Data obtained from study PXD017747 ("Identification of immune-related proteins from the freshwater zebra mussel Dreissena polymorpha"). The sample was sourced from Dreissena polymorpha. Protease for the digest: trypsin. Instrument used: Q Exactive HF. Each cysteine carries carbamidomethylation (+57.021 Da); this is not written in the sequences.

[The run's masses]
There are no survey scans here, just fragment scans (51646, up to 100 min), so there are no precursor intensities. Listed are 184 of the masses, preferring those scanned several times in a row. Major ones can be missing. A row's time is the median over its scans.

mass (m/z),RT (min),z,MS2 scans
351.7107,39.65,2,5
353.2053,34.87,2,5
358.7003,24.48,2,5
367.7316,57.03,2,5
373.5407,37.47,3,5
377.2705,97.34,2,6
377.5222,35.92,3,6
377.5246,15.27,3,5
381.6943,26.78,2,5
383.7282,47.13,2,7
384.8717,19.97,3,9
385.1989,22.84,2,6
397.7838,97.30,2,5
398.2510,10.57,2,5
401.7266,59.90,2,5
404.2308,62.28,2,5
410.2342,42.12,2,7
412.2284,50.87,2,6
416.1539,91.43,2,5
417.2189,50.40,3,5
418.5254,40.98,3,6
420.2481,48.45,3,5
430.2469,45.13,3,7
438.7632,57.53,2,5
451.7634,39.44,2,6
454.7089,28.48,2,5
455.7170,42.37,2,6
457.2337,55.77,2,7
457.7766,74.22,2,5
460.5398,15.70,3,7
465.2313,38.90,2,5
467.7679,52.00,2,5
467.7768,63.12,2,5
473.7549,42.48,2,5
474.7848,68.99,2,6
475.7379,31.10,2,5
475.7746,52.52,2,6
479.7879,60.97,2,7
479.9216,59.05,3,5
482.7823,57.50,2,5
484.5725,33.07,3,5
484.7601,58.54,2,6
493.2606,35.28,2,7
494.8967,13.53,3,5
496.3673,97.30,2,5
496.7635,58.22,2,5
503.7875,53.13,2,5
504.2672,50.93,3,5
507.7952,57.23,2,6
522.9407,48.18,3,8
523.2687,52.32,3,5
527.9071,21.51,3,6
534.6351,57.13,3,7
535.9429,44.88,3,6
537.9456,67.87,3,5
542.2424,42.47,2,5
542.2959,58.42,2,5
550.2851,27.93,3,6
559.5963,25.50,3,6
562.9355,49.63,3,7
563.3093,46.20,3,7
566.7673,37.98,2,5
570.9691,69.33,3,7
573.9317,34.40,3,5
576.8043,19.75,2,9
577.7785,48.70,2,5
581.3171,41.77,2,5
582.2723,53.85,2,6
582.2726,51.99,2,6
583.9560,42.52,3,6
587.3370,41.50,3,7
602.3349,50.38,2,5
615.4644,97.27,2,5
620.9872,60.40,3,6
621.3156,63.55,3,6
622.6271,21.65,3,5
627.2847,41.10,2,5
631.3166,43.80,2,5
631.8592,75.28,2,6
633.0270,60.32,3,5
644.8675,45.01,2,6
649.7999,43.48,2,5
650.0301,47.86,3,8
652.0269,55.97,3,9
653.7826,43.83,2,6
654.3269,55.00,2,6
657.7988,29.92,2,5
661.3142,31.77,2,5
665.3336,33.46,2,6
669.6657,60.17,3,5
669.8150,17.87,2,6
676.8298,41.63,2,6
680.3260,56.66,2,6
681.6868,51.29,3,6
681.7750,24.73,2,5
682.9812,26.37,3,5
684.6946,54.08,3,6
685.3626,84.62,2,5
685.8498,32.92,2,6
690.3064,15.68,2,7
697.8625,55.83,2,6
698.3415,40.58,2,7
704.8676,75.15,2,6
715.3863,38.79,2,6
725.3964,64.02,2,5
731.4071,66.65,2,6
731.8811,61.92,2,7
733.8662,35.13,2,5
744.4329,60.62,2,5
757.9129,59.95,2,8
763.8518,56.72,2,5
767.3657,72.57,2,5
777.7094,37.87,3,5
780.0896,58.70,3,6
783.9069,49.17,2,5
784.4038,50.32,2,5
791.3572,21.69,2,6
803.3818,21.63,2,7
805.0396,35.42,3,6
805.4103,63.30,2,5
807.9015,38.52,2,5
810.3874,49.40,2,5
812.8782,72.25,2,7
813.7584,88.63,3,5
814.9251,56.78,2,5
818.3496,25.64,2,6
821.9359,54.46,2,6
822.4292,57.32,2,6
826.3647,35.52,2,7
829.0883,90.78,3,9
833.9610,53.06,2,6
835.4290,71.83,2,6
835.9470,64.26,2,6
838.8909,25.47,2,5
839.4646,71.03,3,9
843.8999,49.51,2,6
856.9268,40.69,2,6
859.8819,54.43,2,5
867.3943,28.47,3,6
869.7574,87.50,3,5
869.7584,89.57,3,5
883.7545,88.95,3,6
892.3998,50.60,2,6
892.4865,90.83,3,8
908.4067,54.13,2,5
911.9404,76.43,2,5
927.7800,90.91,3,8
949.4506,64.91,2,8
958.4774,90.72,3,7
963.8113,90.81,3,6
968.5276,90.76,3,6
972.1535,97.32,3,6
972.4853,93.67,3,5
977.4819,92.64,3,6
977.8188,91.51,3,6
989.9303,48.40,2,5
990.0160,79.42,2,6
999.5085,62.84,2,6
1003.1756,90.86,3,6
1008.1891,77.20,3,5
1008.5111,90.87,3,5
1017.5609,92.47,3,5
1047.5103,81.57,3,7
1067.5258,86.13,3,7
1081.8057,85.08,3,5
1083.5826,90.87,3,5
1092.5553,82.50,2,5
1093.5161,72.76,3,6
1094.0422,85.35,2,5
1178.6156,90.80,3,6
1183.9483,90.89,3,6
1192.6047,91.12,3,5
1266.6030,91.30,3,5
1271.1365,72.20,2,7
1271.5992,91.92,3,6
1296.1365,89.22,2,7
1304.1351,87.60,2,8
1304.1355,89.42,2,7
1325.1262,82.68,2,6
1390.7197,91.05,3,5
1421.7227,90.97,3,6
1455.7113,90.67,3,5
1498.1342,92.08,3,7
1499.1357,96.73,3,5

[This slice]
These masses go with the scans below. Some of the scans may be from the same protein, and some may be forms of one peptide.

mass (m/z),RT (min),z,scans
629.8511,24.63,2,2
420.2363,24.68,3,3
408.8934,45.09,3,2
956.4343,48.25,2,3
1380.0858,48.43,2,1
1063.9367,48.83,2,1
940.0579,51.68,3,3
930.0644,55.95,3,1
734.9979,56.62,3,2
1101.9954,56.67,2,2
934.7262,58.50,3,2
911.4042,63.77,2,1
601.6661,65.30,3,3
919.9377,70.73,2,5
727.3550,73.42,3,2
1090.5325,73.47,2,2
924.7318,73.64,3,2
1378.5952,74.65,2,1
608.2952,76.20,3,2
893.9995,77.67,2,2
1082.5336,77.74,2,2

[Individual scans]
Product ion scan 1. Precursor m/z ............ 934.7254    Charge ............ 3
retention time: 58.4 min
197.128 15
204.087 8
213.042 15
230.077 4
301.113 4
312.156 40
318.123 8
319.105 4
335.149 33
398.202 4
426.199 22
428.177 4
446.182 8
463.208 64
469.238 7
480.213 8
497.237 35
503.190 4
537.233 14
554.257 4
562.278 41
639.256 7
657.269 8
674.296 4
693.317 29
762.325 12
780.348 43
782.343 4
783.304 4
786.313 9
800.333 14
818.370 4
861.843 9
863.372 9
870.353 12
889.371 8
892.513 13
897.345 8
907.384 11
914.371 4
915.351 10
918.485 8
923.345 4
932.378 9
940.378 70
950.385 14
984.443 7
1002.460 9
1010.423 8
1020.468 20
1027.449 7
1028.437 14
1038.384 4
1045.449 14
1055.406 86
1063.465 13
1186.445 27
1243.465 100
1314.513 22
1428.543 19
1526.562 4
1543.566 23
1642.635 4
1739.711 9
Annotated peaks:
| m/z | ion |
|---|---|
| 197.128 | int. PV |
| 230.077 | int. DN |
| 301.113 | int. DNA |
| 312.156 | int. PVD |
| 318.123 | y(2)-NH3 |
| 319.105 | int. TCG |
| 335.149 | y(2) |
| 426.199 | int. PVDN |
| 446.182 | y(3)-NH3 |
| 463.208 | y(3) |
| 497.237 | int. PVDNA |
| 503.190 | b(5)-H2O |
| 554.257 | int. PVDNAG |
| 562.278 | y(4) |
| 674.296 | b(6)-H2O |
| 693.317 | y(5) |
| 780.348 | y(6) |
| 861.843 | y(15)-NH3++ |
| 870.353 | y(15)++ |
| 923.345 | y(7)-NH3 |
| 932.378 | b(8)-H2O |
| 940.378 | y(7) |
| 950.385 | b(8) |
| 1038.384 | y(8)-NH3 |
| 1045.449 | b(9)-H2O |
| 1055.406 | y(8) |
| 1063.465 | b(9) |
| 1186.445 | y(9) |
| 1243.465 | y(10) |
| 1314.513 | y(11) |
| 1428.543 | y(12) |
| 1526.562 | y(13)-NH3 |
| 1543.566 | y(13) |
| 1642.635 | y(14) |
| 1739.711 | y(15) |
First choice: TTCGTK[Carbamyl]EEIPVDNAGMDCSMVQCR
ID confidence: high
From: Alpha-2-macroglobulin (DPMN_107739, A0A9D4K7I7)

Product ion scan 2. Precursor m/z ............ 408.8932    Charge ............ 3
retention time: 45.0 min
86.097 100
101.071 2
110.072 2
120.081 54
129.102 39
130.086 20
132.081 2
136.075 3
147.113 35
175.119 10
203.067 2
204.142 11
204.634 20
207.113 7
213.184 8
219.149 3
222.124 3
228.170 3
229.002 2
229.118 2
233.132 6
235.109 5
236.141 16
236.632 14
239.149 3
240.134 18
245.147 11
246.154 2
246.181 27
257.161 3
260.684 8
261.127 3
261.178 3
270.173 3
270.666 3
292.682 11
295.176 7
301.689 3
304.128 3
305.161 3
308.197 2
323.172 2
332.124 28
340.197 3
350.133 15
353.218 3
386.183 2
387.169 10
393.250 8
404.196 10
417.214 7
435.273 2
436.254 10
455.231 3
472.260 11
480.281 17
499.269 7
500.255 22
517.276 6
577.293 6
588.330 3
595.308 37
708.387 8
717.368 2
Annotated peaks:
| m/z | ion |
|---|---|
| 86.097 | immonium L/I |
| 101.071 | a(1) |
| 120.081 | b(2)-H2O++ |
| 129.102 | y(1)-H2O |
| 130.086 | y(1)-NH3 |
| 147.113 | y(1) |
| 203.067 | int. DS |
| 207.113 | int. SF-CO |
| 228.170 | y(2)-H2O |
| 229.118 | int. LD |
| 233.132 | int. M[Oxidation]I-CO |
| 235.109 | int. SF |
| 239.149 | b(2)-H2O |
| 240.134 | b(2)-NH3 |
| 246.181 | y(2) |
| 257.161 | b(2) |
| 261.127 | int. M[Oxidation]I |
| 332.124 | int. DSF-H2O |
| 340.197 | b(3)-CH4SO |
| 350.133 | int. DSF |
| 386.183 | b(3)-H2O |
| 387.169 | b(3)-NH3 |
| 393.250 | y(3) |
| 404.196 | b(3) |
| 480.281 | y(4) |
| 499.269 | b(4)-H2O |
| 500.255 | b(4)-NH3 |
| 517.276 | b(4) |
| 577.293 | y(5)-H2O |
| 595.308 | y(5) |
| 708.387 | y(6) |
First choice: QKM[Oxidation]ILDSFVK
ID confidence: very high
From: Alpha-2-macroglobulin (DPMN_107739, A0A9D4K7I7)

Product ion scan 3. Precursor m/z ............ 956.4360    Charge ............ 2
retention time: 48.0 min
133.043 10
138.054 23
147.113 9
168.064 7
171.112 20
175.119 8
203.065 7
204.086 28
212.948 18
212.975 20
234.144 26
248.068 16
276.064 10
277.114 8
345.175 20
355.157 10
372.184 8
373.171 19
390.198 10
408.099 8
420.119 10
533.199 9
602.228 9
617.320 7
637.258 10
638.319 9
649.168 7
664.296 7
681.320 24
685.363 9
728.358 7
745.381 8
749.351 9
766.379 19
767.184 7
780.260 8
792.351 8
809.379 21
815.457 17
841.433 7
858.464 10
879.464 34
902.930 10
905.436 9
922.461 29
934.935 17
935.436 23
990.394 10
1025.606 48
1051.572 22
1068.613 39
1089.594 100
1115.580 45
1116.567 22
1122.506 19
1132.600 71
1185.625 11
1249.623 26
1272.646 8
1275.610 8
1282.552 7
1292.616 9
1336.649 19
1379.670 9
Annotated peaks:
| m/z | ion |
|---|---|
| 133.043 | immonium C(cam) |
| 147.113 | y(1) |
| 171.112 | b(2) |
| 234.144 | y(2) |
| 345.175 | y(3)-H2O |
| 355.157 | b(4)-H2O |
| 373.171 | b(4) |
| 408.099 | int. CSC |
| 420.119 | int. GSDC |
| 533.199 | b(5) |
| 602.228 | b(6)-H2O |
| 617.320 | y(5)-CH4SO |
| 664.296 | y(5)-NH3 |
| 681.320 | y(5) |
| 745.381 | y(6)-CH4SO |
| 780.260 | b(7) |
| 792.351 | y(6)-NH3 |
| 809.379 | y(6) |
| 858.464 | y(7)-CH4SO |
| 905.436 | y(7)-NH3 |
| 922.461 | y(7) |
| 990.394 | b(9) |
| 1115.580 | y(9)-NH3 |
| 1132.600 | y(9) |
| 1275.610 | y(10)-NH3 |
| 1292.616 | y(10) |
| 1379.670 | y(11) |
First choice: LGSDCSCPILQM[Oxidation]K[Carbamyl]ESK
ID confidence: high
From: Alpha-2-macroglobulin (DPMN_107739, A0A9D4K7I7)

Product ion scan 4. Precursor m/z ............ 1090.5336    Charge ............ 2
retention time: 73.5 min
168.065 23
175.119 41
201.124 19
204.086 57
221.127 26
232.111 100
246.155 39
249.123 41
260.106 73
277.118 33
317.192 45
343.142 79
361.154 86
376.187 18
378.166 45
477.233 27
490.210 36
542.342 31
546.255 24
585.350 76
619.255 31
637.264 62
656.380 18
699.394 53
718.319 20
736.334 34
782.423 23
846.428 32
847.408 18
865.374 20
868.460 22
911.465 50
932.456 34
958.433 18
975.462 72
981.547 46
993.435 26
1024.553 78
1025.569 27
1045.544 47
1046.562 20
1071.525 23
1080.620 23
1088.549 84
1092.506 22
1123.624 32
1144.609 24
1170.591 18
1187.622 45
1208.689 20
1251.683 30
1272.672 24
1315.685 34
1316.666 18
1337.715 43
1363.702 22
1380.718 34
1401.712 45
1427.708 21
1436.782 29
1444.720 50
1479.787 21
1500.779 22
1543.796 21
Annotated peaks:
| m/z | ion |
|---|---|
| 175.119 | y(1) |
| 201.124 | int. VT |
| 221.127 | int. TF-CO |
| 232.111 | a(2) |
| 246.155 | y(2) |
| 249.123 | int. TF |
| 260.106 | b(2) |
| 277.118 | int. FE |
| 317.192 | y(3) |
| 343.142 | b(3)-H2O |
| 361.154 | b(3) |
| 376.187 | int. FEV |
| 378.166 | int. TFE |
| 477.233 | int. VTFE |
| 490.210 | b(4)-H2O |
| 585.350 | y(5) |
| 619.255 | b(5)-H2O |
| 637.264 | b(5) |
| 699.394 | y(6) |
| 718.319 | b(6)-H2O |
| 736.334 | b(6) |
| 782.423 | y(7)-CH4SO |
| 846.428 | y(7) |
| 865.374 | b(7) |
| 911.465 | y(8)-CH4SO |
| 958.433 | y(8)-NH3 |
| 975.462 | y(8) |
| 993.435 | b(8) |
| 1024.553 | y(9)-CH4SO |
| 1071.525 | y(9)-NH3 |
| 1088.549 | y(9) |
| 1092.506 | b(9) |
| 1123.624 | y(10)-CH4SO |
| 1170.591 | y(10)-NH3 |
| 1187.622 | y(10) |
| 1251.683 | y(11)-CH4SO |
| 1315.685 | y(11) |
| 1380.718 | y(12)-CH4SO |
| 1427.708 | y(12)-NH3 |
| 1444.720 | y(12) |
| 1479.787 | y(13)-CH4SO |
| 1543.796 | y(13) |
First choice: CVTFEVEQVIEM[Oxidation]NPK[Carbamyl]AAR
ID confidence: high
From: Alpha-2-macroglobulin (DPMN_107739, A0A9D4K7I7)

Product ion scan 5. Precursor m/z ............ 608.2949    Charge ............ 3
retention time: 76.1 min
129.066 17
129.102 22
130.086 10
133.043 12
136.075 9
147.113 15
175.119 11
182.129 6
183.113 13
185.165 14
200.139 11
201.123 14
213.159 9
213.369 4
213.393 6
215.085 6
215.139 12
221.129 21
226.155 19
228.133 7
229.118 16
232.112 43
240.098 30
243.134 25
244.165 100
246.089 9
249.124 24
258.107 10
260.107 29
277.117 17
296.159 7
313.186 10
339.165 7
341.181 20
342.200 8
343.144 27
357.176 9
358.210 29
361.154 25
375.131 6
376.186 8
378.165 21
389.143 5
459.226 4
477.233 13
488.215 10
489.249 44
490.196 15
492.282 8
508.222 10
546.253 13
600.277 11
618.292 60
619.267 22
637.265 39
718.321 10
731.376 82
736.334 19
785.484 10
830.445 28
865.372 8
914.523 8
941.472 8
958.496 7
Compared with scan 4, this peptide measures about 357.19 Da lighter. Shared peaks include that scan's b(2), b(3), b(5), b(6) and b(7). Shifted by that mass: scan 4's y(7) to 489.249 (y(4) here), y(9) to 731.376 (y(6) here), y(10) to 830.445 (y(7) here), y(11) to 958.496 (y(8) here).
Annotated peaks:
| m/z | ion |
|---|---|
| 129.102 | y(1)-H2O |
| 130.086 | y(1)-NH3 |
| 133.043 | a(1) |
| 147.113 | y(1) |
| 183.113 | int. VT-H2O |
| 185.165 | int. VI-CO |
| 200.139 | int. QV-CO |
| 201.123 | int. VT |
| 213.159 | int. VI |
| 215.139 | int. IE-CO |
| 221.129 | int. TF-CO |
| 226.155 | y(2)-H2O |
| 228.133 | int. QV |
| 229.118 | int. EV |
| 232.112 | a(2) |
| 240.098 | int. EQ-H2O |
| 243.134 | int. IE |
| 244.165 | y(2) |
| 246.089 | int. MN |
| 249.124 | int. TF |
| 258.107 | int. EQ |
| 260.107 | b(2) |
| 277.117 | int. FE |
| 339.165 | int. VEQ-H2O |
| 341.181 | y(3)-NH3 |
| 342.200 | int. VIE |
| 343.144 | b(3)-H2O |
| 357.176 | int. VEQ |
| 358.210 | y(3) |
| 361.154 | b(3) |
| 375.131 | int. EMN |
| 376.186 | int. FEV |
| 378.165 | int. TFE |
| 477.233 | int. VTFE |
| 488.215 | int. IEMN |
| 489.249 | y(4) |
| 508.222 | b(4) |
| 600.277 | y(5)-H2O |
| 618.292 | y(5) |
| 637.265 | b(5) |
| 718.321 | b(6)-H2O |
| 731.376 | y(6) |
| 736.334 | b(6) |
| 830.445 | y(7) |
| 865.372 | b(7) |
| 941.472 | y(8)-NH3 |
| 958.496 | y(8) |
First choice: CVTFEVEQVIEMNPK
ID confidence: very high
From: Alpha-2-macroglobulin (DPMN_107739, A0A9D4K7I7)

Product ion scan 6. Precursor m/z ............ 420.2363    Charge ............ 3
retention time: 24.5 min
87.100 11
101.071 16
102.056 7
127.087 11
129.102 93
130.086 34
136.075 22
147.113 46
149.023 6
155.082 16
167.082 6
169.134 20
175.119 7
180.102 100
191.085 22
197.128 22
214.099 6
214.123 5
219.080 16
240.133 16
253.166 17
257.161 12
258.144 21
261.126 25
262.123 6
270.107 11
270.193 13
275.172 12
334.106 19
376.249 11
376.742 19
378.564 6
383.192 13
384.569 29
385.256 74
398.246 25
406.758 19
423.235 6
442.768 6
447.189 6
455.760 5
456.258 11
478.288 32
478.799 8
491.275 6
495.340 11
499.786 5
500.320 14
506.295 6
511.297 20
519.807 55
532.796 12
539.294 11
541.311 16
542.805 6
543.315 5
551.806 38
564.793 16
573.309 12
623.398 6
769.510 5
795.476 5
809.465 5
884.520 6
Annotated peaks: none made
First choice: unidentified

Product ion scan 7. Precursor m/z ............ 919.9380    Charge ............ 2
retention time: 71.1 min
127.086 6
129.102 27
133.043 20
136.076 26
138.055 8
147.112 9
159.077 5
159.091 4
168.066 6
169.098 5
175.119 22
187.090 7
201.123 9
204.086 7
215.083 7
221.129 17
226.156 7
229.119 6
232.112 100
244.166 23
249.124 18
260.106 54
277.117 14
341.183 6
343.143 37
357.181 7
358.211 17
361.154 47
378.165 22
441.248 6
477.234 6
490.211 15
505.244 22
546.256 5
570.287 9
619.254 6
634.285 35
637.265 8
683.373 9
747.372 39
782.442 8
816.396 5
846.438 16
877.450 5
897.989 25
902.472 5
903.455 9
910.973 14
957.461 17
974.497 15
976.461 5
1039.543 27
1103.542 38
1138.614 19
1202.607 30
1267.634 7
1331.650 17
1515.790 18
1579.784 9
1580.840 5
Compared with scan 5, this peptide measures about 16.00 Da heavier. Recurring here: scan 5's b(2), b(3), b(5), y(1), y(2) and y(3). Moved by the same mass: that scan's y(4) to 505.244, y(5) to 634.285, y(6) to 747.372, y(7) to 846.438, y(8) to 974.497.
Annotated peaks:
| m/z | ion |
|---|---|
| 129.102 | y(1)-H2O |
| 133.043 | a(1) |
| 147.112 | y(1) |
| 201.123 | int. VT |
| 221.129 | int. TF-CO |
| 226.156 | y(2)-H2O |
| 229.119 | int. EV |
| 232.112 | a(2) |
| 244.166 | y(2) |
| 249.124 | int. TF |
| 260.106 | b(2) |
| 277.117 | int. FE |
| 341.183 | y(3)-NH3 |
| 343.143 | b(3)-H2O |
| 358.211 | y(3) |
| 361.154 | b(3) |
| 378.165 | int. TFE |
| 441.248 | y(4)-CH4SO |
| 477.234 | int. VTFE |
| 490.211 | b(4)-H2O |
| 505.244 | y(4) |
| 570.287 | y(5)-CH4SO |
| 619.254 | b(5)-H2O |
| 634.285 | y(5) |
| 637.265 | b(5) |
| 683.373 | y(6)-CH4SO |
| 747.372 | y(6) |
| 782.442 | y(7)-CH4SO |
| 846.438 | y(7) |
| 974.497 | y(8) |
| 1039.543 | y(9)-CH4SO |
| 1103.542 | y(9) |
| 1138.614 | y(10)-CH4SO |
| 1202.607 | y(10) |
| 1331.650 | y(11) |
First choice: CVTFEVEQVIEM[Oxidation]NPK
ID confidence: very high
From: Alpha-2-macroglobulin (DPMN_107739, A0A9D4K7I7)

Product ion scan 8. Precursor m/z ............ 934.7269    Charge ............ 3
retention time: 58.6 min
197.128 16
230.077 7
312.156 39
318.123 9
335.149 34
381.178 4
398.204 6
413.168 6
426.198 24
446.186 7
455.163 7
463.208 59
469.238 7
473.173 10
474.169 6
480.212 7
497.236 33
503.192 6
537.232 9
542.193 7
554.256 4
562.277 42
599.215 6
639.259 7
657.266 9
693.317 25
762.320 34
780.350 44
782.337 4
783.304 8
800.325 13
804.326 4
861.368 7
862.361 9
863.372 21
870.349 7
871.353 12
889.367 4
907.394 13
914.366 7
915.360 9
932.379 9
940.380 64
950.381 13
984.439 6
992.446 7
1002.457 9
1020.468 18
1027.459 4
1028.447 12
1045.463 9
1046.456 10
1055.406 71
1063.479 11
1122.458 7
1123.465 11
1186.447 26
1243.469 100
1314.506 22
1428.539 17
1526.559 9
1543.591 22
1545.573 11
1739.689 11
The same precursor as scan 1 and at about the same time. Recurring here: scan 1's y(8), y(9), y(10), y(11), y(12), y(13), y(15) and y(15)++.
Annotated peaks:
| m/z | ion |
|---|---|
| 197.128 | int. PV |
| 230.077 | int. DN |
| 312.156 | int. PVD |
| 318.123 | y(2)-NH3 |
| 335.149 | y(2) |
| 426.198 | int. PVDN |
| 446.186 | y(3)-NH3 |
| 463.208 | y(3) |
| 497.236 | int. PVDNA |
| 503.192 | b(5)-H2O |
| 554.256 | int. PVDNAG |
| 562.277 | y(4) |
| 693.317 | y(5) |
| 780.350 | y(6) |
| 804.326 | b(7)-NH3 |
| 870.349 | y(15)++ |
| 932.379 | b(8)-H2O |
| 940.380 | y(7) |
| 950.381 | b(8) |
| 1045.463 | b(9)-H2O |
| 1046.456 | b(9)-NH3 |
| 1055.406 | y(8) |
| 1063.479 | b(9) |
| 1186.447 | y(9) |
| 1243.469 | y(10) |
| 1314.506 | y(11) |
| 1428.539 | y(12) |
| 1526.559 | y(13)-NH3 |
| 1543.591 | y(13) |
| 1739.689 | y(15) |
First choice: TTCGTK[Carbamyl]EEIPVDNAGMDCSMVQCR
ID confidence: high
From: Alpha-2-macroglobulin (DPMN_107739, A0A9D4K7I7)

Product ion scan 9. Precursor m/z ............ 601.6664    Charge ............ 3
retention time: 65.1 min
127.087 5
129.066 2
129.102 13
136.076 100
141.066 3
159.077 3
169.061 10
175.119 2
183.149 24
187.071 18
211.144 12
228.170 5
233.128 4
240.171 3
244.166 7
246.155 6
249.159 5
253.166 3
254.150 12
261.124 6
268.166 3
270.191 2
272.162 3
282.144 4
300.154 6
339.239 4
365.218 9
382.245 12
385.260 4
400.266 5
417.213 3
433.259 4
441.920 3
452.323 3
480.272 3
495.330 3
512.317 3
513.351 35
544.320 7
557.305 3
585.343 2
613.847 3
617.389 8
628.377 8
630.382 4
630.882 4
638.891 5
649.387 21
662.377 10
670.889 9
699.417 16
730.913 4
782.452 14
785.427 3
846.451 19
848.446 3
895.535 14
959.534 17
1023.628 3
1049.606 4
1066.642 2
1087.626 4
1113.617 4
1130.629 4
Annotated peaks:
| m/z | ion |
|---|---|
| 129.102 | y(1)-H2O |
| 136.076 | immonium Y |
| 159.077 | a(2) |
| 169.061 | b(2)-H2O |
| 183.149 | int. PI-CO |
| 187.071 | b(2) |
| 211.144 | int. PI |
| 233.128 | int. YP-CO |
| 244.166 | y(2) |
| 261.124 | int. YP |
| 270.191 | int. LR |
| 272.162 | a(3) |
| 282.144 | b(3)-H2O |
| 300.154 | b(3) |
| 382.245 | int. PIK[Carbamyl] |
| 400.266 | y(3) |
| 480.272 | y(8)++ |
| 495.330 | int. PIK[Carbamyl]I |
| 513.351 | y(4) |
| 557.305 | y(9)-NH3++ |
| 613.847 | y(10)-NH3++ |
| 628.377 | y(5) |
| 638.891 | y(11)-CH4SO++ |
| 662.377 | y(11)-NH3++ |
| 670.889 | y(11)++ |
| 699.417 | y(6) |
| 782.452 | y(7)-CH4SO |
| 846.451 | y(7) |
| 895.535 | y(8)-CH4SO |
| 959.534 | y(8) |
| 1066.642 | y(9)-CH4SO |
| 1113.617 | y(9)-NH3 |
| 1130.629 | y(9) |
First choice: EGIYPIK[Carbamyl]IM[Oxidation]ADLRPK
ID confidence: low
From: Alpha-2-macroglobulin (DPMN_107739, A0A9D4K7I7), if the peptide is right

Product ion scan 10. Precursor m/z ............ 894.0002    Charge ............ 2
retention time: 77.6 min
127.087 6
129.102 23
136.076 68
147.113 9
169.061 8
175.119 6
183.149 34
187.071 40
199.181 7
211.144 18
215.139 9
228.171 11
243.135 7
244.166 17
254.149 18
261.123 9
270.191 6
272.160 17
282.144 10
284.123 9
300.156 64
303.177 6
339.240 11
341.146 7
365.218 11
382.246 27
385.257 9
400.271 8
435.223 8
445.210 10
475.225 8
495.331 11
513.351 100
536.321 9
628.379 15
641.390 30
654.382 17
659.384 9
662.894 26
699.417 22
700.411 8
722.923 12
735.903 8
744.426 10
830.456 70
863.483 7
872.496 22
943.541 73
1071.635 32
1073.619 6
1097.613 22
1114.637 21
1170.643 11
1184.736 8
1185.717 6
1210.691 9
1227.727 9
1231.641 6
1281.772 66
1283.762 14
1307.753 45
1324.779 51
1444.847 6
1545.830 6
Annotated peaks:
| m/z | ion |
|---|---|
| 129.102 | y(1)-H2O |
| 136.076 | immonium Y |
| 147.113 | y(1) |
| 169.061 | b(2)-H2O |
| 183.149 | int. PI-CO |
| 187.071 | b(2) |
| 211.144 | int. PI |
| 244.166 | y(2) |
| 261.123 | int. YP |
| 270.191 | int. LR |
| 272.160 | a(3) |
| 282.144 | b(3)-H2O |
| 300.156 | b(3) |
| 382.246 | int. PIK[Carbamyl] |
| 400.271 | y(3) |
| 445.210 | b(4)-H2O |
| 495.331 | int. PIK[Carbamyl]I |
| 513.351 | y(4) |
| 628.379 | y(5) |
| 654.382 | y(11)-NH3++ |
| 662.894 | y(11)++ |
| 699.417 | y(6) |
| 744.426 | y(12)++ |
| 830.456 | y(7) |
| 943.541 | y(8) |
| 1097.613 | y(9)-NH3 |
| 1114.637 | y(9) |
| 1210.691 | y(10)-NH3 |
| 1227.727 | y(10) |
| 1307.753 | y(11)-NH3 |
| 1324.779 | y(11) |
First choice: EGIYPIK[Carbamyl]IMADLRPK
ID confidence: high
From: Alpha-2-macroglobulin (DPMN_107739, A0A9D4K7I7)

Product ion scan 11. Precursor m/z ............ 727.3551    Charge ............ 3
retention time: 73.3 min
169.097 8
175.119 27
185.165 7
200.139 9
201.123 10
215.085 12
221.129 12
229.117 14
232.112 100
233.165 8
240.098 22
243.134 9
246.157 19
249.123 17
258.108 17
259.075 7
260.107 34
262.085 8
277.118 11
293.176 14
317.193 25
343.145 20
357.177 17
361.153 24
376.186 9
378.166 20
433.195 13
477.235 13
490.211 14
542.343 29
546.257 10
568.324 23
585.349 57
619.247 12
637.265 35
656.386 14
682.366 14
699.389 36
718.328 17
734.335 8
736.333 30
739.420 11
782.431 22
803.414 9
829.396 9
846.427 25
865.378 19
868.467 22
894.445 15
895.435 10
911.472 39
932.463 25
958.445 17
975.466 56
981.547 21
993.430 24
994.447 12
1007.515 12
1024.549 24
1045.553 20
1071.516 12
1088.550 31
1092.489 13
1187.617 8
The same neutral mass as scan 4, at another charge and at about the same time. Recurring here: scan 4's y(2), y(3), y(5), y(6), y(7), y(8), y(9) and y(10).
Annotated peaks:
| m/z | ion |
|---|---|
| 175.119 | y(1) |
| 201.123 | int. VT |
| 221.129 | int. TF-CO |
| 229.117 | int. EV |
| 232.112 | a(2) |
| 240.098 | int. EQ-H2O |
| 243.134 | int. IE |
| 246.157 | y(2) |
| 249.123 | int. TF |
| 258.108 | int. EQ |
| 260.107 | b(2) |
| 262.085 | int. M[Oxidation]N |
| 277.118 | int. FE |
| 293.176 | y(5)++ |
| 317.193 | y(3) |
| 343.145 | b(3)-H2O |
| 357.177 | int. VEQ |
| 361.153 | b(3) |
| 376.186 | int. FEV |
| 378.166 | int. TFE |
| 477.235 | int. VTFE |
| 490.211 | b(4)-H2O |
| 568.324 | y(5)-NH3 |
| 585.349 | y(5) |
| 637.265 | b(5) |
| 682.366 | y(6)-NH3 |
| 699.389 | y(6) |
| 718.328 | b(6)-H2O |
| 736.333 | b(6) |
| 782.431 | y(7)-CH4SO |
| 829.396 | y(7)-NH3 |
| 846.427 | y(7) |
| 865.378 | b(7) |
| 911.472 | y(8)-CH4SO |
| 958.445 | y(8)-NH3 |
| 975.466 | y(8) |
| 993.430 | b(8) |
| 1024.549 | y(9)-CH4SO |
| 1071.516 | y(9)-NH3 |
| 1088.550 | y(9) |
| 1187.617 | y(10) |
First choice: CVTFEVEQVIEM[Oxidation]NPK[Carbamyl]AAR
ID confidence: high
From: Alpha-2-macroglobulin (DPMN_107739, A0A9D4K7I7)

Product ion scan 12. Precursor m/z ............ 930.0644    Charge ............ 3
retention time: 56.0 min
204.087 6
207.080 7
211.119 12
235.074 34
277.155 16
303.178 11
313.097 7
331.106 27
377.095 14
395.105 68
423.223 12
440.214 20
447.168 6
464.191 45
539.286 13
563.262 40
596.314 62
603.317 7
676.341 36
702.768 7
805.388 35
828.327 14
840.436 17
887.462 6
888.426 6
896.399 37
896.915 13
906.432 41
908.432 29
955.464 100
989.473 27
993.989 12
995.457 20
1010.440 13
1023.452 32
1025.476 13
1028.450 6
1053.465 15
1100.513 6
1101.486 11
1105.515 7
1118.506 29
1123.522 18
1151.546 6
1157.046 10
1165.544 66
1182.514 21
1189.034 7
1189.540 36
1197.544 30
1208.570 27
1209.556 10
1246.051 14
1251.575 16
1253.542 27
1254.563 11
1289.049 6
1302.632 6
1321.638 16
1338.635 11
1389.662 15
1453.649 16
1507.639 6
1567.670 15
Annotated peaks:
| m/z | ion |
|---|---|
| 207.080 | a(2) |
| 235.074 | b(2) |
| 331.106 | b(3)-CH4SO |
| 377.095 | b(3)-H2O |
| 395.105 | b(3) |
| 447.168 | y(3)-NH3 |
| 464.191 | y(3) |
| 563.262 | y(4) |
| 676.341 | y(5) |
| 702.768 | b(12)-H2O++ |
| 805.388 | y(6) |
| 888.426 | y(7)-H2O |
| 906.432 | y(7) |
| 989.473 | y(8)-CH4SO |
| 1025.476 | y(17)++ |
| 1053.465 | y(8) |
| 1105.515 | y(18)++ |
| 1118.506 | y(9)-CH4SO |
| 1165.544 | y(20)-CH4SO++ |
| 1182.514 | y(9) |
| 1189.034 | y(20)-NH3++ |
| 1197.544 | y(20)++ |
| 1253.542 | y(10) |
| 1302.632 | y(11)-CH4SO |
| 1389.662 | y(12)-CH4SO |
| 1453.649 | y(12) |
First choice: M[Oxidation]SCPSCPDRDISIAEM[Oxidation]TELVCER
ID confidence: very high
From: Alpha-2-macroglobulin (DPMN_107739, A0A9D4K7I7)

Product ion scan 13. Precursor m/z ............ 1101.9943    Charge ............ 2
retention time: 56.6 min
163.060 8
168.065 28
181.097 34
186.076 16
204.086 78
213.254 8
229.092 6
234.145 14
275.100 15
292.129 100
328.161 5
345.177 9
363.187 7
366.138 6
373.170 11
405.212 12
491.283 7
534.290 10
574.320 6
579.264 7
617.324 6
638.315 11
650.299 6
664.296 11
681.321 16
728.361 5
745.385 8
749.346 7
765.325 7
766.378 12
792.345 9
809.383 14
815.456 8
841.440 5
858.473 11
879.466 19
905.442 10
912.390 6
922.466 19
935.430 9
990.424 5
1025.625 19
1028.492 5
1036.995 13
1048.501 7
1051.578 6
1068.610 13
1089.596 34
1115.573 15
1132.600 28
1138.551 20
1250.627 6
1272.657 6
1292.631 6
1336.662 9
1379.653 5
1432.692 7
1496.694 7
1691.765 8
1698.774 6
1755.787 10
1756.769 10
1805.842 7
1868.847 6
Against scan 3, the neutral mass is about 291.12 Da heavier. Shared peaks include scan 3's y(2), y(5), y(6), y(7), y(9), y(10) and y(11). Shifted by that mass: that scan's b(4) to 664.296 (b(6) here).
Annotated peaks:
| m/z | ion |
|---|---|
| 234.145 | y(2) |
| 275.100 | b(2)-NH3 |
| 292.129 | b(2) |
| 345.177 | y(3)-H2O |
| 363.187 | y(3) |
| 373.170 | int. LGSD |
| 405.212 | b(3) |
| 534.290 | y(4) |
| 617.324 | y(5)-CH4SO |
| 664.296 | b(6) |
| 681.321 | y(5) |
| 745.385 | y(6)-CH4SO |
| 792.345 | y(6)-NH3 |
| 809.383 | y(6) |
| 905.442 | y(7)-NH3 |
| 912.390 | b(15)-NH3++ |
| 922.466 | y(7) |
| 1068.610 | y(9)-CH4SO |
| 1115.573 | y(9)-NH3 |
| 1132.600 | y(9) |
| 1292.631 | y(10) |
| 1379.653 | y(11) |
First choice: YQLGSDCSCPILQM[Oxidation]K[Carbamyl]ESK
ID confidence: high
From: Alpha-2-macroglobulin (DPMN_107739, A0A9D4K7I7)

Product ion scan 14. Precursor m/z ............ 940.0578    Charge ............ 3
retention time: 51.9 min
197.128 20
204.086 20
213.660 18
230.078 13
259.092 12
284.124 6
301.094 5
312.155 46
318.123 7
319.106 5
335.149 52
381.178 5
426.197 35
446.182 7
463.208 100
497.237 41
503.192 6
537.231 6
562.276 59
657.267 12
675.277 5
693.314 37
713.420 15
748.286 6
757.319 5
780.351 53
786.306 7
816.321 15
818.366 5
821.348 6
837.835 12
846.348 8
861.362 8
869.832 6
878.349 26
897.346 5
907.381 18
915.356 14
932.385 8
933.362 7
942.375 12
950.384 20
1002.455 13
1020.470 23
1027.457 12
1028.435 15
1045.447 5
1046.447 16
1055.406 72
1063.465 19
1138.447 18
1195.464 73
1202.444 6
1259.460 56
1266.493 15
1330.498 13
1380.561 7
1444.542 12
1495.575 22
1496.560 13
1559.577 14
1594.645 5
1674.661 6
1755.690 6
Against scan 8, this peptide measures about 15.99 Da heavier. Recurring here: that scan's b(8), b(9), y(2), y(3), y(4), y(5), y(6) and y(8). Shifted by that mass: that scan's y(9) to 1202.444, y(10) to 1259.460, y(11) to 1330.498, y(12) to 1444.542, y(13) to 1559.577.
Annotated peaks:
| m/z | ion |
|---|---|
| 197.128 | int. PV |
| 230.078 | int. DN |
| 259.092 | int. EE |
| 301.094 | int. TCG-H2O |
| 312.155 | int. PVD |
| 318.123 | y(2)-NH3 |
| 319.106 | int. TCG |
| 335.149 | y(2) |
| 426.197 | int. PVDN |
| 446.182 | y(3)-NH3 |
| 463.208 | y(3) |
| 497.237 | int. PVDNA |
| 503.192 | b(5)-H2O |
| 562.276 | y(4) |
| 675.277 | b(6)-NH3 |
| 693.314 | y(5) |
| 780.351 | y(6) |
| 821.348 | b(7) |
| 846.348 | y(15)-CH4SO++ |
| 869.832 | y(15)-NH3++ |
| 878.349 | y(15)++ |
| 932.385 | b(8)-H2O |
| 933.362 | b(8)-NH3 |
| 950.384 | b(8) |
| 1046.447 | b(9)-NH3 |
| 1055.406 | y(8) |
| 1063.465 | b(9) |
| 1138.447 | y(9)-CH4SO |
| 1195.464 | y(10)-CH4SO |
| 1202.444 | y(9) |
| 1259.460 | y(10) |
| 1266.493 | y(11)-CH4SO |
| 1330.498 | y(11) |
| 1444.542 | y(12) |
| 1495.575 | y(13)-CH4SO |
| 1559.577 | y(13) |
| 1594.645 | y(14)-CH4SO |
| 1755.690 | y(15) |
First choice: TTCGTK[Carbamyl]EEIPVDNAGM[Oxidation]DCSMVQCR
ID confidence: high
From: Alpha-2-macroglobulin (DPMN_107739, A0A9D4K7I7)

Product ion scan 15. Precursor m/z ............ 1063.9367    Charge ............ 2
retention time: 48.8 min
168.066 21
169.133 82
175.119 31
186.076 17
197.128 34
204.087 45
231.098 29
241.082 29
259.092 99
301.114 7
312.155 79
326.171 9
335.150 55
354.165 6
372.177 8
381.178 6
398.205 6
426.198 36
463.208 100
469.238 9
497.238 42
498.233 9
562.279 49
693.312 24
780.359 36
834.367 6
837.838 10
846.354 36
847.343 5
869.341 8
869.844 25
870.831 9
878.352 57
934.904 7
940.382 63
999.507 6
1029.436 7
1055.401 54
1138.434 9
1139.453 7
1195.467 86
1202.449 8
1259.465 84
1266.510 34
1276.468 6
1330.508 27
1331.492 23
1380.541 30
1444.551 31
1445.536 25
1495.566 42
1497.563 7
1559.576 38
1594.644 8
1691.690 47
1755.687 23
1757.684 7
Relative to scan 14, this peptide measures about 691.29 Da lighter. Shared peaks include that scan's y(8), y(9), y(10), y(11), y(12), y(13), y(15) and y(15)++. Moved by the same mass: scan 14's b(8) to 259.092 (b(2) here), b(9) to 372.177 (b(3) here).
Annotated peaks:
| m/z | ion |
|---|---|
| 169.133 | int. PV-CO |
| 175.119 | y(1) |
| 197.128 | int. PV |
| 231.098 | a(2) |
| 241.082 | b(2)-H2O |
| 259.092 | b(2) |
| 301.114 | int. DNA |
| 312.155 | int. PVD |
| 335.150 | y(2) |
| 354.165 | b(3)-H2O |
| 372.177 | b(3) |
| 426.198 | int. PVDN |
| 463.208 | y(3) |
| 469.238 | b(4) |
| 497.238 | int. PVDNA |
| 562.279 | y(4) |
| 693.312 | y(5) |
| 780.359 | y(6) |
| 846.354 | y(15)-CH4SO++ |
| 869.341 | y(15)-H2O++ |
| 869.844 | y(15)-NH3++ |
| 878.352 | y(15)++ |
| 934.904 | y(16)++ |
| 940.382 | y(7) |
| 1055.401 | y(8) |
| 1195.467 | y(10)-CH4SO |
| 1202.449 | y(9) |
| 1259.465 | y(10) |
| 1266.510 | y(11)-CH4SO |
| 1330.508 | y(11) |
| 1380.541 | y(12)-CH4SO |
| 1444.551 | y(12) |
| 1495.566 | y(13)-CH4SO |
| 1559.576 | y(13) |
| 1594.644 | y(14)-CH4SO |
| 1691.690 | y(15)-CH4SO |
| 1755.687 | y(15) |
First choice: EEIPVDNAGM[Oxidation]DCSMVQCR
ID confidence: very high
From: Alpha-2-macroglobulin (DPMN_107739, A0A9D4K7I7)

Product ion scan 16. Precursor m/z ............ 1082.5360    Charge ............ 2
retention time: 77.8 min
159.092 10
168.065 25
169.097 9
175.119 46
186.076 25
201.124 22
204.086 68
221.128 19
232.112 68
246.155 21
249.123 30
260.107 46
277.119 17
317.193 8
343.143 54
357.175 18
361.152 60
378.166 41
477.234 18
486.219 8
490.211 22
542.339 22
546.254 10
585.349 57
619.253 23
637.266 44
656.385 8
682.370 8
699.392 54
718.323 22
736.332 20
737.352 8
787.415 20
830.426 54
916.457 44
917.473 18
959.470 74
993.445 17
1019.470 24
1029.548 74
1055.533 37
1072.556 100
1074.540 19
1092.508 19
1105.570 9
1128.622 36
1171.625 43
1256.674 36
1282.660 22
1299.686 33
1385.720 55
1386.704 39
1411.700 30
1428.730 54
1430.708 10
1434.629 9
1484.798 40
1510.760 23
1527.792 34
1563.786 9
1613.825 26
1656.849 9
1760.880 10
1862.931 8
Relative to scan 11, this peptide measures about 15.99 Da lighter. Shared peaks include that scan's b(5), b(6), b(8), y(1), y(2), y(3), y(5) and y(6). Moved by the same mass: scan 11's y(7) to 830.426, y(8) to 959.470, y(9) to 1072.556, y(10) to 1171.625.
Annotated peaks:
| m/z | ion |
|---|---|
| 175.119 | y(1) |
| 201.124 | int. VT |
| 221.128 | int. TF-CO |
| 232.112 | a(2) |
| 246.155 | y(2) |
| 249.123 | int. TF |
| 260.107 | b(2) |
| 277.119 | int. FE |
| 317.193 | y(3) |
| 343.143 | b(3)-H2O |
| 357.175 | int. VEQ |
| 361.152 | b(3) |
| 378.166 | int. TFE |
| 477.234 | int. VTFE |
| 486.219 | int. EVEQ |
| 490.211 | b(4)-H2O |
| 585.349 | y(5) |
| 619.253 | b(5)-H2O |
| 637.266 | b(5) |
| 682.370 | y(6)-NH3 |
| 699.392 | y(6) |
| 718.323 | b(6)-H2O |
| 736.332 | b(6) |
| 830.426 | y(7) |
| 959.470 | y(8) |
| 993.445 | b(8) |
| 1055.533 | y(9)-NH3 |
| 1072.556 | y(9) |
| 1092.508 | b(9) |
| 1171.625 | y(10) |
| 1282.660 | y(11)-NH3 |
| 1299.686 | y(11) |
| 1411.700 | y(12)-NH3 |
| 1428.730 | y(12) |
| 1510.760 | y(13)-NH3 |
| 1527.792 | y(13) |
| 1656.849 | y(14) |
First choice: CVTFEVEQVIEMNPK[Carbamyl]AAR
ID confidence: high
From: Alpha-2-macroglobulin (DPMN_107739, A0A9D4K7I7)

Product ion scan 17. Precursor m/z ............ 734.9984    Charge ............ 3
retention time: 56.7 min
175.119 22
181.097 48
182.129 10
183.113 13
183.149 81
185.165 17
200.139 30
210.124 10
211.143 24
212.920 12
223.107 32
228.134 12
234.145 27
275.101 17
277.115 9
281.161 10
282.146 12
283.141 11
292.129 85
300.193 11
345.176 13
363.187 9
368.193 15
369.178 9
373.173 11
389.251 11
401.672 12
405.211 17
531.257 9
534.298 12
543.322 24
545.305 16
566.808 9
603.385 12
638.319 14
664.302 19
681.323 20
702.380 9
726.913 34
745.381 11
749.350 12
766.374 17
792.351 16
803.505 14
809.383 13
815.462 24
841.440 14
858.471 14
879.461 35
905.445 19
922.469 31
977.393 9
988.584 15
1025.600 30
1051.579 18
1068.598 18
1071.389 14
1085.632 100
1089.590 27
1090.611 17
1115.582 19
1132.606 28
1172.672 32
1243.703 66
The same neutral mass as scan 13, at another charge and at about the same time. The peaks in common include that scan's b(6), y(2), y(3), y(4), y(5), y(6), y(7) and y(9).
Annotated peaks:
| m/z | ion |
|---|---|
| 234.145 | y(2) |
| 275.101 | b(2)-NH3 |
| 292.129 | b(2) |
| 345.176 | y(3)-H2O |
| 363.187 | y(3) |
| 373.173 | int. LGSD |
| 405.211 | b(3) |
| 531.257 | b(5)-H2O |
| 534.298 | y(4) |
| 566.808 | y(9)++ |
| 664.302 | b(6) |
| 681.323 | y(5) |
| 745.381 | y(6)-CH4SO |
| 792.351 | y(6)-NH3 |
| 809.383 | y(6) |
| 858.471 | y(7)-CH4SO |
| 905.445 | y(7)-NH3 |
| 922.469 | y(7) |
| 1071.389 | b(9) |
| 1115.582 | y(9)-NH3 |
| 1132.606 | y(9) |
First choice: YQLGSDCSCPILQM[Oxidation]K[Carbamyl]ESK
ID confidence: high
From: Alpha-2-macroglobulin (DPMN_107739, A0A9D4K7I7)

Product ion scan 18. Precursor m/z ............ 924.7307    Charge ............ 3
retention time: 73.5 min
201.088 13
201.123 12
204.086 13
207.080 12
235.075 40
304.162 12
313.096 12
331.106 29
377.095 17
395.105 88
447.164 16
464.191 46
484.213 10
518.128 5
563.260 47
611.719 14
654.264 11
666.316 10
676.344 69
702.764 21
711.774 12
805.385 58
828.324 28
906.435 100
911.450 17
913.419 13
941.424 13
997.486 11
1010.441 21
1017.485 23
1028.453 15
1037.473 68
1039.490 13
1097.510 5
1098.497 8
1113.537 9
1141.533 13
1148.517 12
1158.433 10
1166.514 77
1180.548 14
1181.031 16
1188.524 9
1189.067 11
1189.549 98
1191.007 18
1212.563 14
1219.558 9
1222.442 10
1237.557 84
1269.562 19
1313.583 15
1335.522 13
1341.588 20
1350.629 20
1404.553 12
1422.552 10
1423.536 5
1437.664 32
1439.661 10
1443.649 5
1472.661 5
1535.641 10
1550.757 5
Relative to scan 12, the neutral mass is about 16.00 Da lighter. The peaks in common include scan 12's b(2), b(3), y(3), y(4), y(5), y(6) and y(7). Shifted by that mass, divided by the ion's charge: scan 12's y(8) to 1037.473, y(9) to 1166.514, y(10) to 1237.557, y(12) to 1437.664, y(17)++ to 1017.485.
Annotated peaks:
| m/z | ion |
|---|---|
| 201.088 | int. AE |
| 201.123 | int. IS |
| 207.080 | a(2) |
| 235.075 | b(2) |
| 304.162 | y(2) |
| 331.106 | b(3)-CH4SO |
| 377.095 | b(3)-H2O |
| 395.105 | b(3) |
| 447.164 | y(3)-NH3 |
| 464.191 | y(3) |
| 484.213 | int. PDRD |
| 563.260 | y(4) |
| 611.719 | b(10)++ |
| 676.344 | y(5) |
| 702.764 | b(12)-H2O++ |
| 711.774 | b(12)++ |
| 805.385 | y(6) |
| 906.435 | y(7) |
| 911.450 | y(15)++ |
| 1017.485 | y(17)++ |
| 1037.473 | y(8) |
| 1097.510 | y(18)++ |
| 1148.517 | y(9)-H2O |
| 1158.433 | b(10)-CH4SO |
| 1166.514 | y(9) |
| 1180.548 | y(20)-H2O++ |
| 1181.031 | y(20)-NH3++ |
| 1189.549 | y(20)++ |
| 1219.558 | y(10)-H2O |
| 1222.442 | b(10) |
| 1237.557 | y(10) |
| 1269.562 | y(21)++ |
| 1335.522 | b(11) |
| 1350.629 | y(11) |
| 1404.553 | b(12)-H2O |
| 1422.552 | b(12) |
| 1437.664 | y(12) |
| 1535.641 | b(13) |
| 1550.757 | y(13) |
First choice: M[Oxidation]SCPSCPDRDISIAEMTELVCER
ID confidence: very high
From: Alpha-2-macroglobulin (DPMN_107739, A0A9D4K7I7)

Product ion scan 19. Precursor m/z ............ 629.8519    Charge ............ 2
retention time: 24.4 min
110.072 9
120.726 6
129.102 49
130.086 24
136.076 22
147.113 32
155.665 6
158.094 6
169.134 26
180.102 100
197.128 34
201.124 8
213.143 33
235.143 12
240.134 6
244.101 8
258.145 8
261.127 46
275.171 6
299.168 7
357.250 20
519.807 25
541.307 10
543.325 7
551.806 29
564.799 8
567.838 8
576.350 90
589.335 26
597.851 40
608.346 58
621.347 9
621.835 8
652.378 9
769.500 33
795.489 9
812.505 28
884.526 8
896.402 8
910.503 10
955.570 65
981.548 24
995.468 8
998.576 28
Annotated peaks:
| m/z | ion |
|---|---|
| 129.102 | y(1)-H2O |
| 130.086 | y(1)-NH3 |
| 147.113 | y(1) |
| 197.128 | b(2)-CH4SO |
| 258.145 | y(2)-NH3 |
| 261.127 | b(2) |
| 275.171 | y(2) |
| 543.325 | y(4) |
| 564.799 | y(9)-NH3++ |
| 597.851 | precursor-CH4SO++ |
| 652.378 | b(6)-CH4SO |
| 795.489 | y(6)-NH3 |
| 812.505 | y(6) |
| 910.503 | y(7)-NH3 |
| 981.548 | y(8)-NH3 |
| 998.576 | y(8) |
First choice: IM[Oxidation]ADLRPK[Carbamyl]QK
ID confidence: high
From: Alpha-2-macroglobulin (DPMN_107739, A0A9D4K7I7)

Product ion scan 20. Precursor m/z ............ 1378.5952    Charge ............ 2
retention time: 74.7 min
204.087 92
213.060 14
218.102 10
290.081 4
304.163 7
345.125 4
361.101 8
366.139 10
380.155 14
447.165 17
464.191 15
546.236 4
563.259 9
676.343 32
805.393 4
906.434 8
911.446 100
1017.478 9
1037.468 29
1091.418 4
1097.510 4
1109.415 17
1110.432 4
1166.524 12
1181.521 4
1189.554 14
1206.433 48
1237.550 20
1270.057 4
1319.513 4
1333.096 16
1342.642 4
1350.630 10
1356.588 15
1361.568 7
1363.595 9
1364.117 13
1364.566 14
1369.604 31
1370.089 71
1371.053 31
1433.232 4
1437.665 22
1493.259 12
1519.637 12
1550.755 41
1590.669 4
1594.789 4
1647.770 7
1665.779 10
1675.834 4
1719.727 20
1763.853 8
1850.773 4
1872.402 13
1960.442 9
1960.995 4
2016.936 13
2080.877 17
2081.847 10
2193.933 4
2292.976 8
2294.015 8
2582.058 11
Against scan 18, the neutral mass is about 15.99 Da lighter. Shared peaks include scan 18's y(10), y(11), y(12), y(13), y(15)++, y(17)++, y(18)++ and y(20)++. Shifted by that mass: scan 18's b(10) to 1206.433, b(11) to 1319.513, b(13) to 1519.637.
Annotated peaks:
| m/z | ion |
|---|---|
| 290.081 | int. CE |
| 304.163 | y(2) |
| 345.125 | int. SCP |
| 361.101 | b(3)-H2O |
| 447.165 | y(3)-NH3 |
| 464.191 | y(3) |
| 546.236 | y(4)-NH3 |
| 563.259 | y(4) |
| 676.343 | y(5) |
| 805.393 | y(6) |
| 906.434 | y(7) |
| 911.446 | y(15)++ |
| 1017.478 | y(17)++ |
| 1037.468 | y(8) |
| 1091.418 | b(9) |
| 1097.510 | y(18)++ |
| 1166.524 | y(9) |
| 1189.554 | y(20)++ |
| 1206.433 | b(10) |
| 1237.550 | y(10) |
| 1319.513 | b(11) |
| 1350.630 | y(11) |
| 1369.604 | precursor-H2O++ |
| 1370.089 | precursor-NH3++ |
| 1437.665 | y(12) |
| 1519.637 | b(13) |
| 1550.755 | y(13) |
| 1590.669 | b(14) |
| 1647.770 | y(14)-H2O |
| 1665.779 | y(14) |
| 1719.727 | b(15) |
| 1850.773 | b(16) |
| 2016.936 | y(17)-NH3 |
| 2080.877 | b(18) |
| 2193.933 | b(19) |
| 2292.976 | b(20) |
| 2582.058 | b(22) |
First choice: MSCPSCPDRDISIAEMTELVCER
ID confidence: very high
From: Alpha-2-macroglobulin (DPMN_107739, A0A9D4K7I7)

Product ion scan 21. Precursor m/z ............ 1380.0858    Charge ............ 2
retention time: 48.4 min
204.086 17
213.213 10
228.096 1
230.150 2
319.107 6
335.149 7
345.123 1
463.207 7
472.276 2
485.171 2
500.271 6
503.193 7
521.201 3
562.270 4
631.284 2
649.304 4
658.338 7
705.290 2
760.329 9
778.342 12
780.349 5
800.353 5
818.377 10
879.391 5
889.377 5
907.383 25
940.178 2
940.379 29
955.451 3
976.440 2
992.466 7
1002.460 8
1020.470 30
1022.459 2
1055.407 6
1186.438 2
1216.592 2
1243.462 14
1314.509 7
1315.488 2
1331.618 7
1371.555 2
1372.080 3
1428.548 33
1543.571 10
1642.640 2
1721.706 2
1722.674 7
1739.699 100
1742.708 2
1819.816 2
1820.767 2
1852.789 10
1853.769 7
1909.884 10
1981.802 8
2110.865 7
Against scan 1, this peptide measures about 43.00 Da lighter. The peaks in common include that scan's y(8), y(9), y(10), y(11), y(12), y(13), y(14) and y(15). Shifted by that mass: that scan's b(8) to 907.383, b(9) to 1020.470.
Annotated peaks:
| m/z | ion |
|---|---|
| 230.150 | int. TK |
| 319.107 | int. TCG |
| 335.149 | y(2) |
| 345.123 | b(3)-H2O |
| 463.207 | y(3) |
| 500.271 | int. KEEI |
| 503.193 | b(5)-H2O |
| 521.201 | b(5) |
| 562.270 | y(4) |
| 631.284 | b(6)-H2O |
| 649.304 | b(6) |
| 760.329 | b(7)-H2O |
| 778.342 | b(7) |
| 780.349 | y(6) |
| 879.391 | a(8) |
| 889.377 | b(8)-H2O |
| 907.383 | b(8) |
| 940.379 | y(7) |
| 992.466 | a(9) |
| 1002.460 | b(9)-H2O |
| 1020.470 | b(9) |
| 1055.407 | y(8) |
| 1186.438 | y(9) |
| 1216.592 | b(11) |
| 1243.462 | y(10) |
| 1314.509 | y(11) |
| 1331.618 | b(12) |
| 1371.555 | precursor-NH3++ |
| 1428.548 | y(12) |
| 1543.571 | y(13) |
| 1642.640 | y(14) |
| 1721.706 | y(15)-H2O |
| 1722.674 | y(15)-NH3 |
| 1739.699 | y(15) |
| 1852.789 | y(16) |
| 1981.802 | y(17) |
| 2110.865 | y(18) |
First choice: TTCGTKEEIPVDNAGMDCSMVQCR
ID confidence: very high
From: Alpha-2-macroglobulin (DPMN_107739, A0A9D4K7I7)

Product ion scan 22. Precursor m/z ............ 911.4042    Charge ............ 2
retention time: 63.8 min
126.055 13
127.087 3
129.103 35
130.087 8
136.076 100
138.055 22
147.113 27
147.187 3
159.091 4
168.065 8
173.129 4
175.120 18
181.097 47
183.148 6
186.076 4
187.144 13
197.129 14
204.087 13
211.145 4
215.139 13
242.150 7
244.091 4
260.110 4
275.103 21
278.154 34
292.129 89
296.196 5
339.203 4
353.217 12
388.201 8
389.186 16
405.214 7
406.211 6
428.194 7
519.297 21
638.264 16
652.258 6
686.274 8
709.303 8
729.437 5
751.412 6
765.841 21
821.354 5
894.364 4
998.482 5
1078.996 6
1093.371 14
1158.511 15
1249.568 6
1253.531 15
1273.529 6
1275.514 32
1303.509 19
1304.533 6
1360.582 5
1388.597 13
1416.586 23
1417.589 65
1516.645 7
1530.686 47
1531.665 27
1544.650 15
Annotated peaks:
| m/z | ion |
|---|---|
| 129.103 | y(1)-H2O |
| 130.087 | y(1)-NH3 |
| 136.076 | immonium Y |
| 147.113 | y(1) |
| 183.148 | int. PI-CO |
| 211.145 | int. PI |
| 242.150 | int. QL |
| 275.103 | b(2)-NH3 |
| 278.154 | y(2) |
| 292.129 | b(2) |
| 388.201 | y(3)-H2O |
| 389.186 | y(3)-NH3 |
| 405.214 | b(3) |
| 406.211 | y(3) |
| 519.297 | y(4) |
| 686.274 | b(6) |
| 709.303 | y(12)++ |
| 729.437 | y(6) |
| 765.841 | y(13)++ |
| 821.354 | y(14)-NH3++ |
| 1093.371 | b(9) |
| 1273.529 | y(10) |
| 1275.514 | a(11) |
| 1303.509 | b(11) |
| 1360.582 | y(11) |
| 1388.597 | a(12) |
| 1416.586 | b(12) |
| 1417.589 | y(12) |
| 1530.686 | y(13) |
| 1544.650 | b(13) |
First choice: YQLGSDCSCPILQMK plus a sodium ion in place of a proton (+21.982 Da), site not determined
ID confidence: high
From: Alpha-2-macroglobulin (DPMN_107739, A0A9D4K7I7)

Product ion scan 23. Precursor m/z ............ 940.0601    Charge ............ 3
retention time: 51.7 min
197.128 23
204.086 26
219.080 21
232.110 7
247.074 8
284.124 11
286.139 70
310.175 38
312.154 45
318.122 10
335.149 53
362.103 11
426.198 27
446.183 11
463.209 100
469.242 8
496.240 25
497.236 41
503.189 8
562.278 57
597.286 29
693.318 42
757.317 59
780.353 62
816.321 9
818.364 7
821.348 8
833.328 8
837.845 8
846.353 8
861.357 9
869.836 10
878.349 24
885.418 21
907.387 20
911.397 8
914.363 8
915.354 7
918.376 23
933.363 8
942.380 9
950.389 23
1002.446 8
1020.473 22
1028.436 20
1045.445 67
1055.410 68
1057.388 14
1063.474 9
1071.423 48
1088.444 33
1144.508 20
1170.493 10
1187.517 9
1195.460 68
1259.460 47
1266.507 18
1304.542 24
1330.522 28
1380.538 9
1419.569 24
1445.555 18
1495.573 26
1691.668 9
Annotated peaks:
| m/z | ion |
|---|---|
| 232.110 | y(3)++ |
| 312.154 | int. PVD |
| 318.122 | y(2)-NH3 |
| 335.149 | y(2) |
| 426.198 | int. PVDN |
| 446.183 | y(3)-NH3 |
| 463.209 | y(3) |
| 497.236 | int. PVDNA |
| 503.189 | b(5)-H2O |
| 562.278 | y(4) |
| 693.318 | y(5) |
| 780.353 | y(6) |
| 821.348 | b(7) |
| 846.353 | y(15)-CH4SO++ |
| 869.836 | y(15)-NH3++ |
| 878.349 | y(15)++ |
| 933.363 | b(8)-NH3 |
| 950.389 | b(8) |
| 1055.410 | y(8) |
| 1063.474 | b(9) |
| 1195.460 | y(10)-CH4SO |
| 1259.460 | y(10) |
| 1266.507 | y(11)-CH4SO |
| 1495.573 | y(13)-CH4SO |
First choice: TTCGTK[Carbamyl]EEIPVDNAGM[Oxidation]DCSMVQCR
ID confidence: low
From: Alpha-2-macroglobulin (DPMN_107739, A0A9D4K7I7), if the peptide is right

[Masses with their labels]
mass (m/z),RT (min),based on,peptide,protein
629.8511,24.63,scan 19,IM[Oxidation]ADLRPK[Carbamyl]QK,Alpha-2-macroglobulin (A0A9D4K7I7)
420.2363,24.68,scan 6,unlabelled,-
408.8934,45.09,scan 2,QKM[Oxidation]ILDSFVK,Alpha-2-macroglobulin (A0A9D4K7I7)
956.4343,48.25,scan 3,LGSDCSCPILQM[Oxidation]K[Carbamyl]ESK,Alpha-2-macroglobulin (A0A9D4K7I7)
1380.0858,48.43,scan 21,TTCGTKEEIPVDNAGMDCSMVQCR,Alpha-2-macroglobulin (A0A9D4K7I7)
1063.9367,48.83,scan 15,EEIPVDNAGM[Oxidation]DCSMVQCR,Alpha-2-macroglobulin (A0A9D4K7I7)
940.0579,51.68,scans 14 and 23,TTCGTK[Carbamyl]EEIPVDNAGM[Oxidation]DCSMVQCR,Alpha-2-macroglobulin (A0A9D4K7I7)
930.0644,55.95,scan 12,M[Oxidation]SCPSCPDRDISIAEM[Oxidation]TELVCER,Alpha-2-macroglobulin (A0A9D4K7I7)
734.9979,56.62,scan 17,YQLGSDCSCPILQM[Oxidation]K[Carbamyl]ESK,Alpha-2-macroglobulin (A0A9D4K7I7)
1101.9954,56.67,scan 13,YQLGSDCSCPILQM[Oxidation]K[Carbamyl]ESK,Alpha-2-macroglobulin (A0A9D4K7I7)
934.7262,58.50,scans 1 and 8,TTCGTK[Carbamyl]EEIPVDNAGMDCSMVQCR,Alpha-2-macroglobulin (A0A9D4K7I7)
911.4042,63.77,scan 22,YQLGSDCSCPILQMK with a sodium ion in place of a proton (+21.982 Da) (unlocalised),Alpha-2-macroglobulin (A0A9D4K7I7)
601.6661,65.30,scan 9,EGIYPIK[Carbamyl]IM[Oxidation]ADLRPK (only a guess),"Alpha-2-macroglobulin (A0A9D4K7I7), if the peptide is right"
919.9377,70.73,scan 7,CVTFEVEQVIEM[Oxidation]NPK,Alpha-2-macroglobulin (A0A9D4K7I7)
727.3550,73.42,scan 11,CVTFEVEQVIEM[Oxidation]NPK[Carbamyl]AAR,Alpha-2-macroglobulin (A0A9D4K7I7)
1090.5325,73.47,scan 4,CVTFEVEQVIEM[Oxidation]NPK[Carbamyl]AAR,Alpha-2-macroglobulin (A0A9D4K7I7)
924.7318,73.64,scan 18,M[Oxidation]SCPSCPDRDISIAEMTELVCER,Alpha-2-macroglobulin (A0A9D4K7I7)
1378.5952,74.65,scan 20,MSCPSCPDRDISIAEMTELVCER,Alpha-2-macroglobulin (A0A9D4K7I7)
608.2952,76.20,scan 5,CVTFEVEQVIEMNPK,Alpha-2-macroglobulin (A0A9D4K7I7)
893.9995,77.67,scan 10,EGIYPIK[Carbamyl]IMADLRPK,Alpha-2-macroglobulin (A0A9D4K7I7)
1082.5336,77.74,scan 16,CVTFEVEQVIEMNPK[Carbamyl]AAR,Alpha-2-macroglobulin (A0A9D4K7I7)

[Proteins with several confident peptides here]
- Scans 1, 2, 3, 4, 5, 7, 8, 10, 11, 12, 13, 14, 15, 16, 17, 18, 19, 20, 21 and 22: 11 peptides of Alpha-2-macroglobulin (DPMN_107739, A0A9D4K7I7). These scans cover residues 1564-1581, 1602-1625, 1637-1659 and 1672-1714 of its 1786 residues. Scans 9 and 23 may belong here too.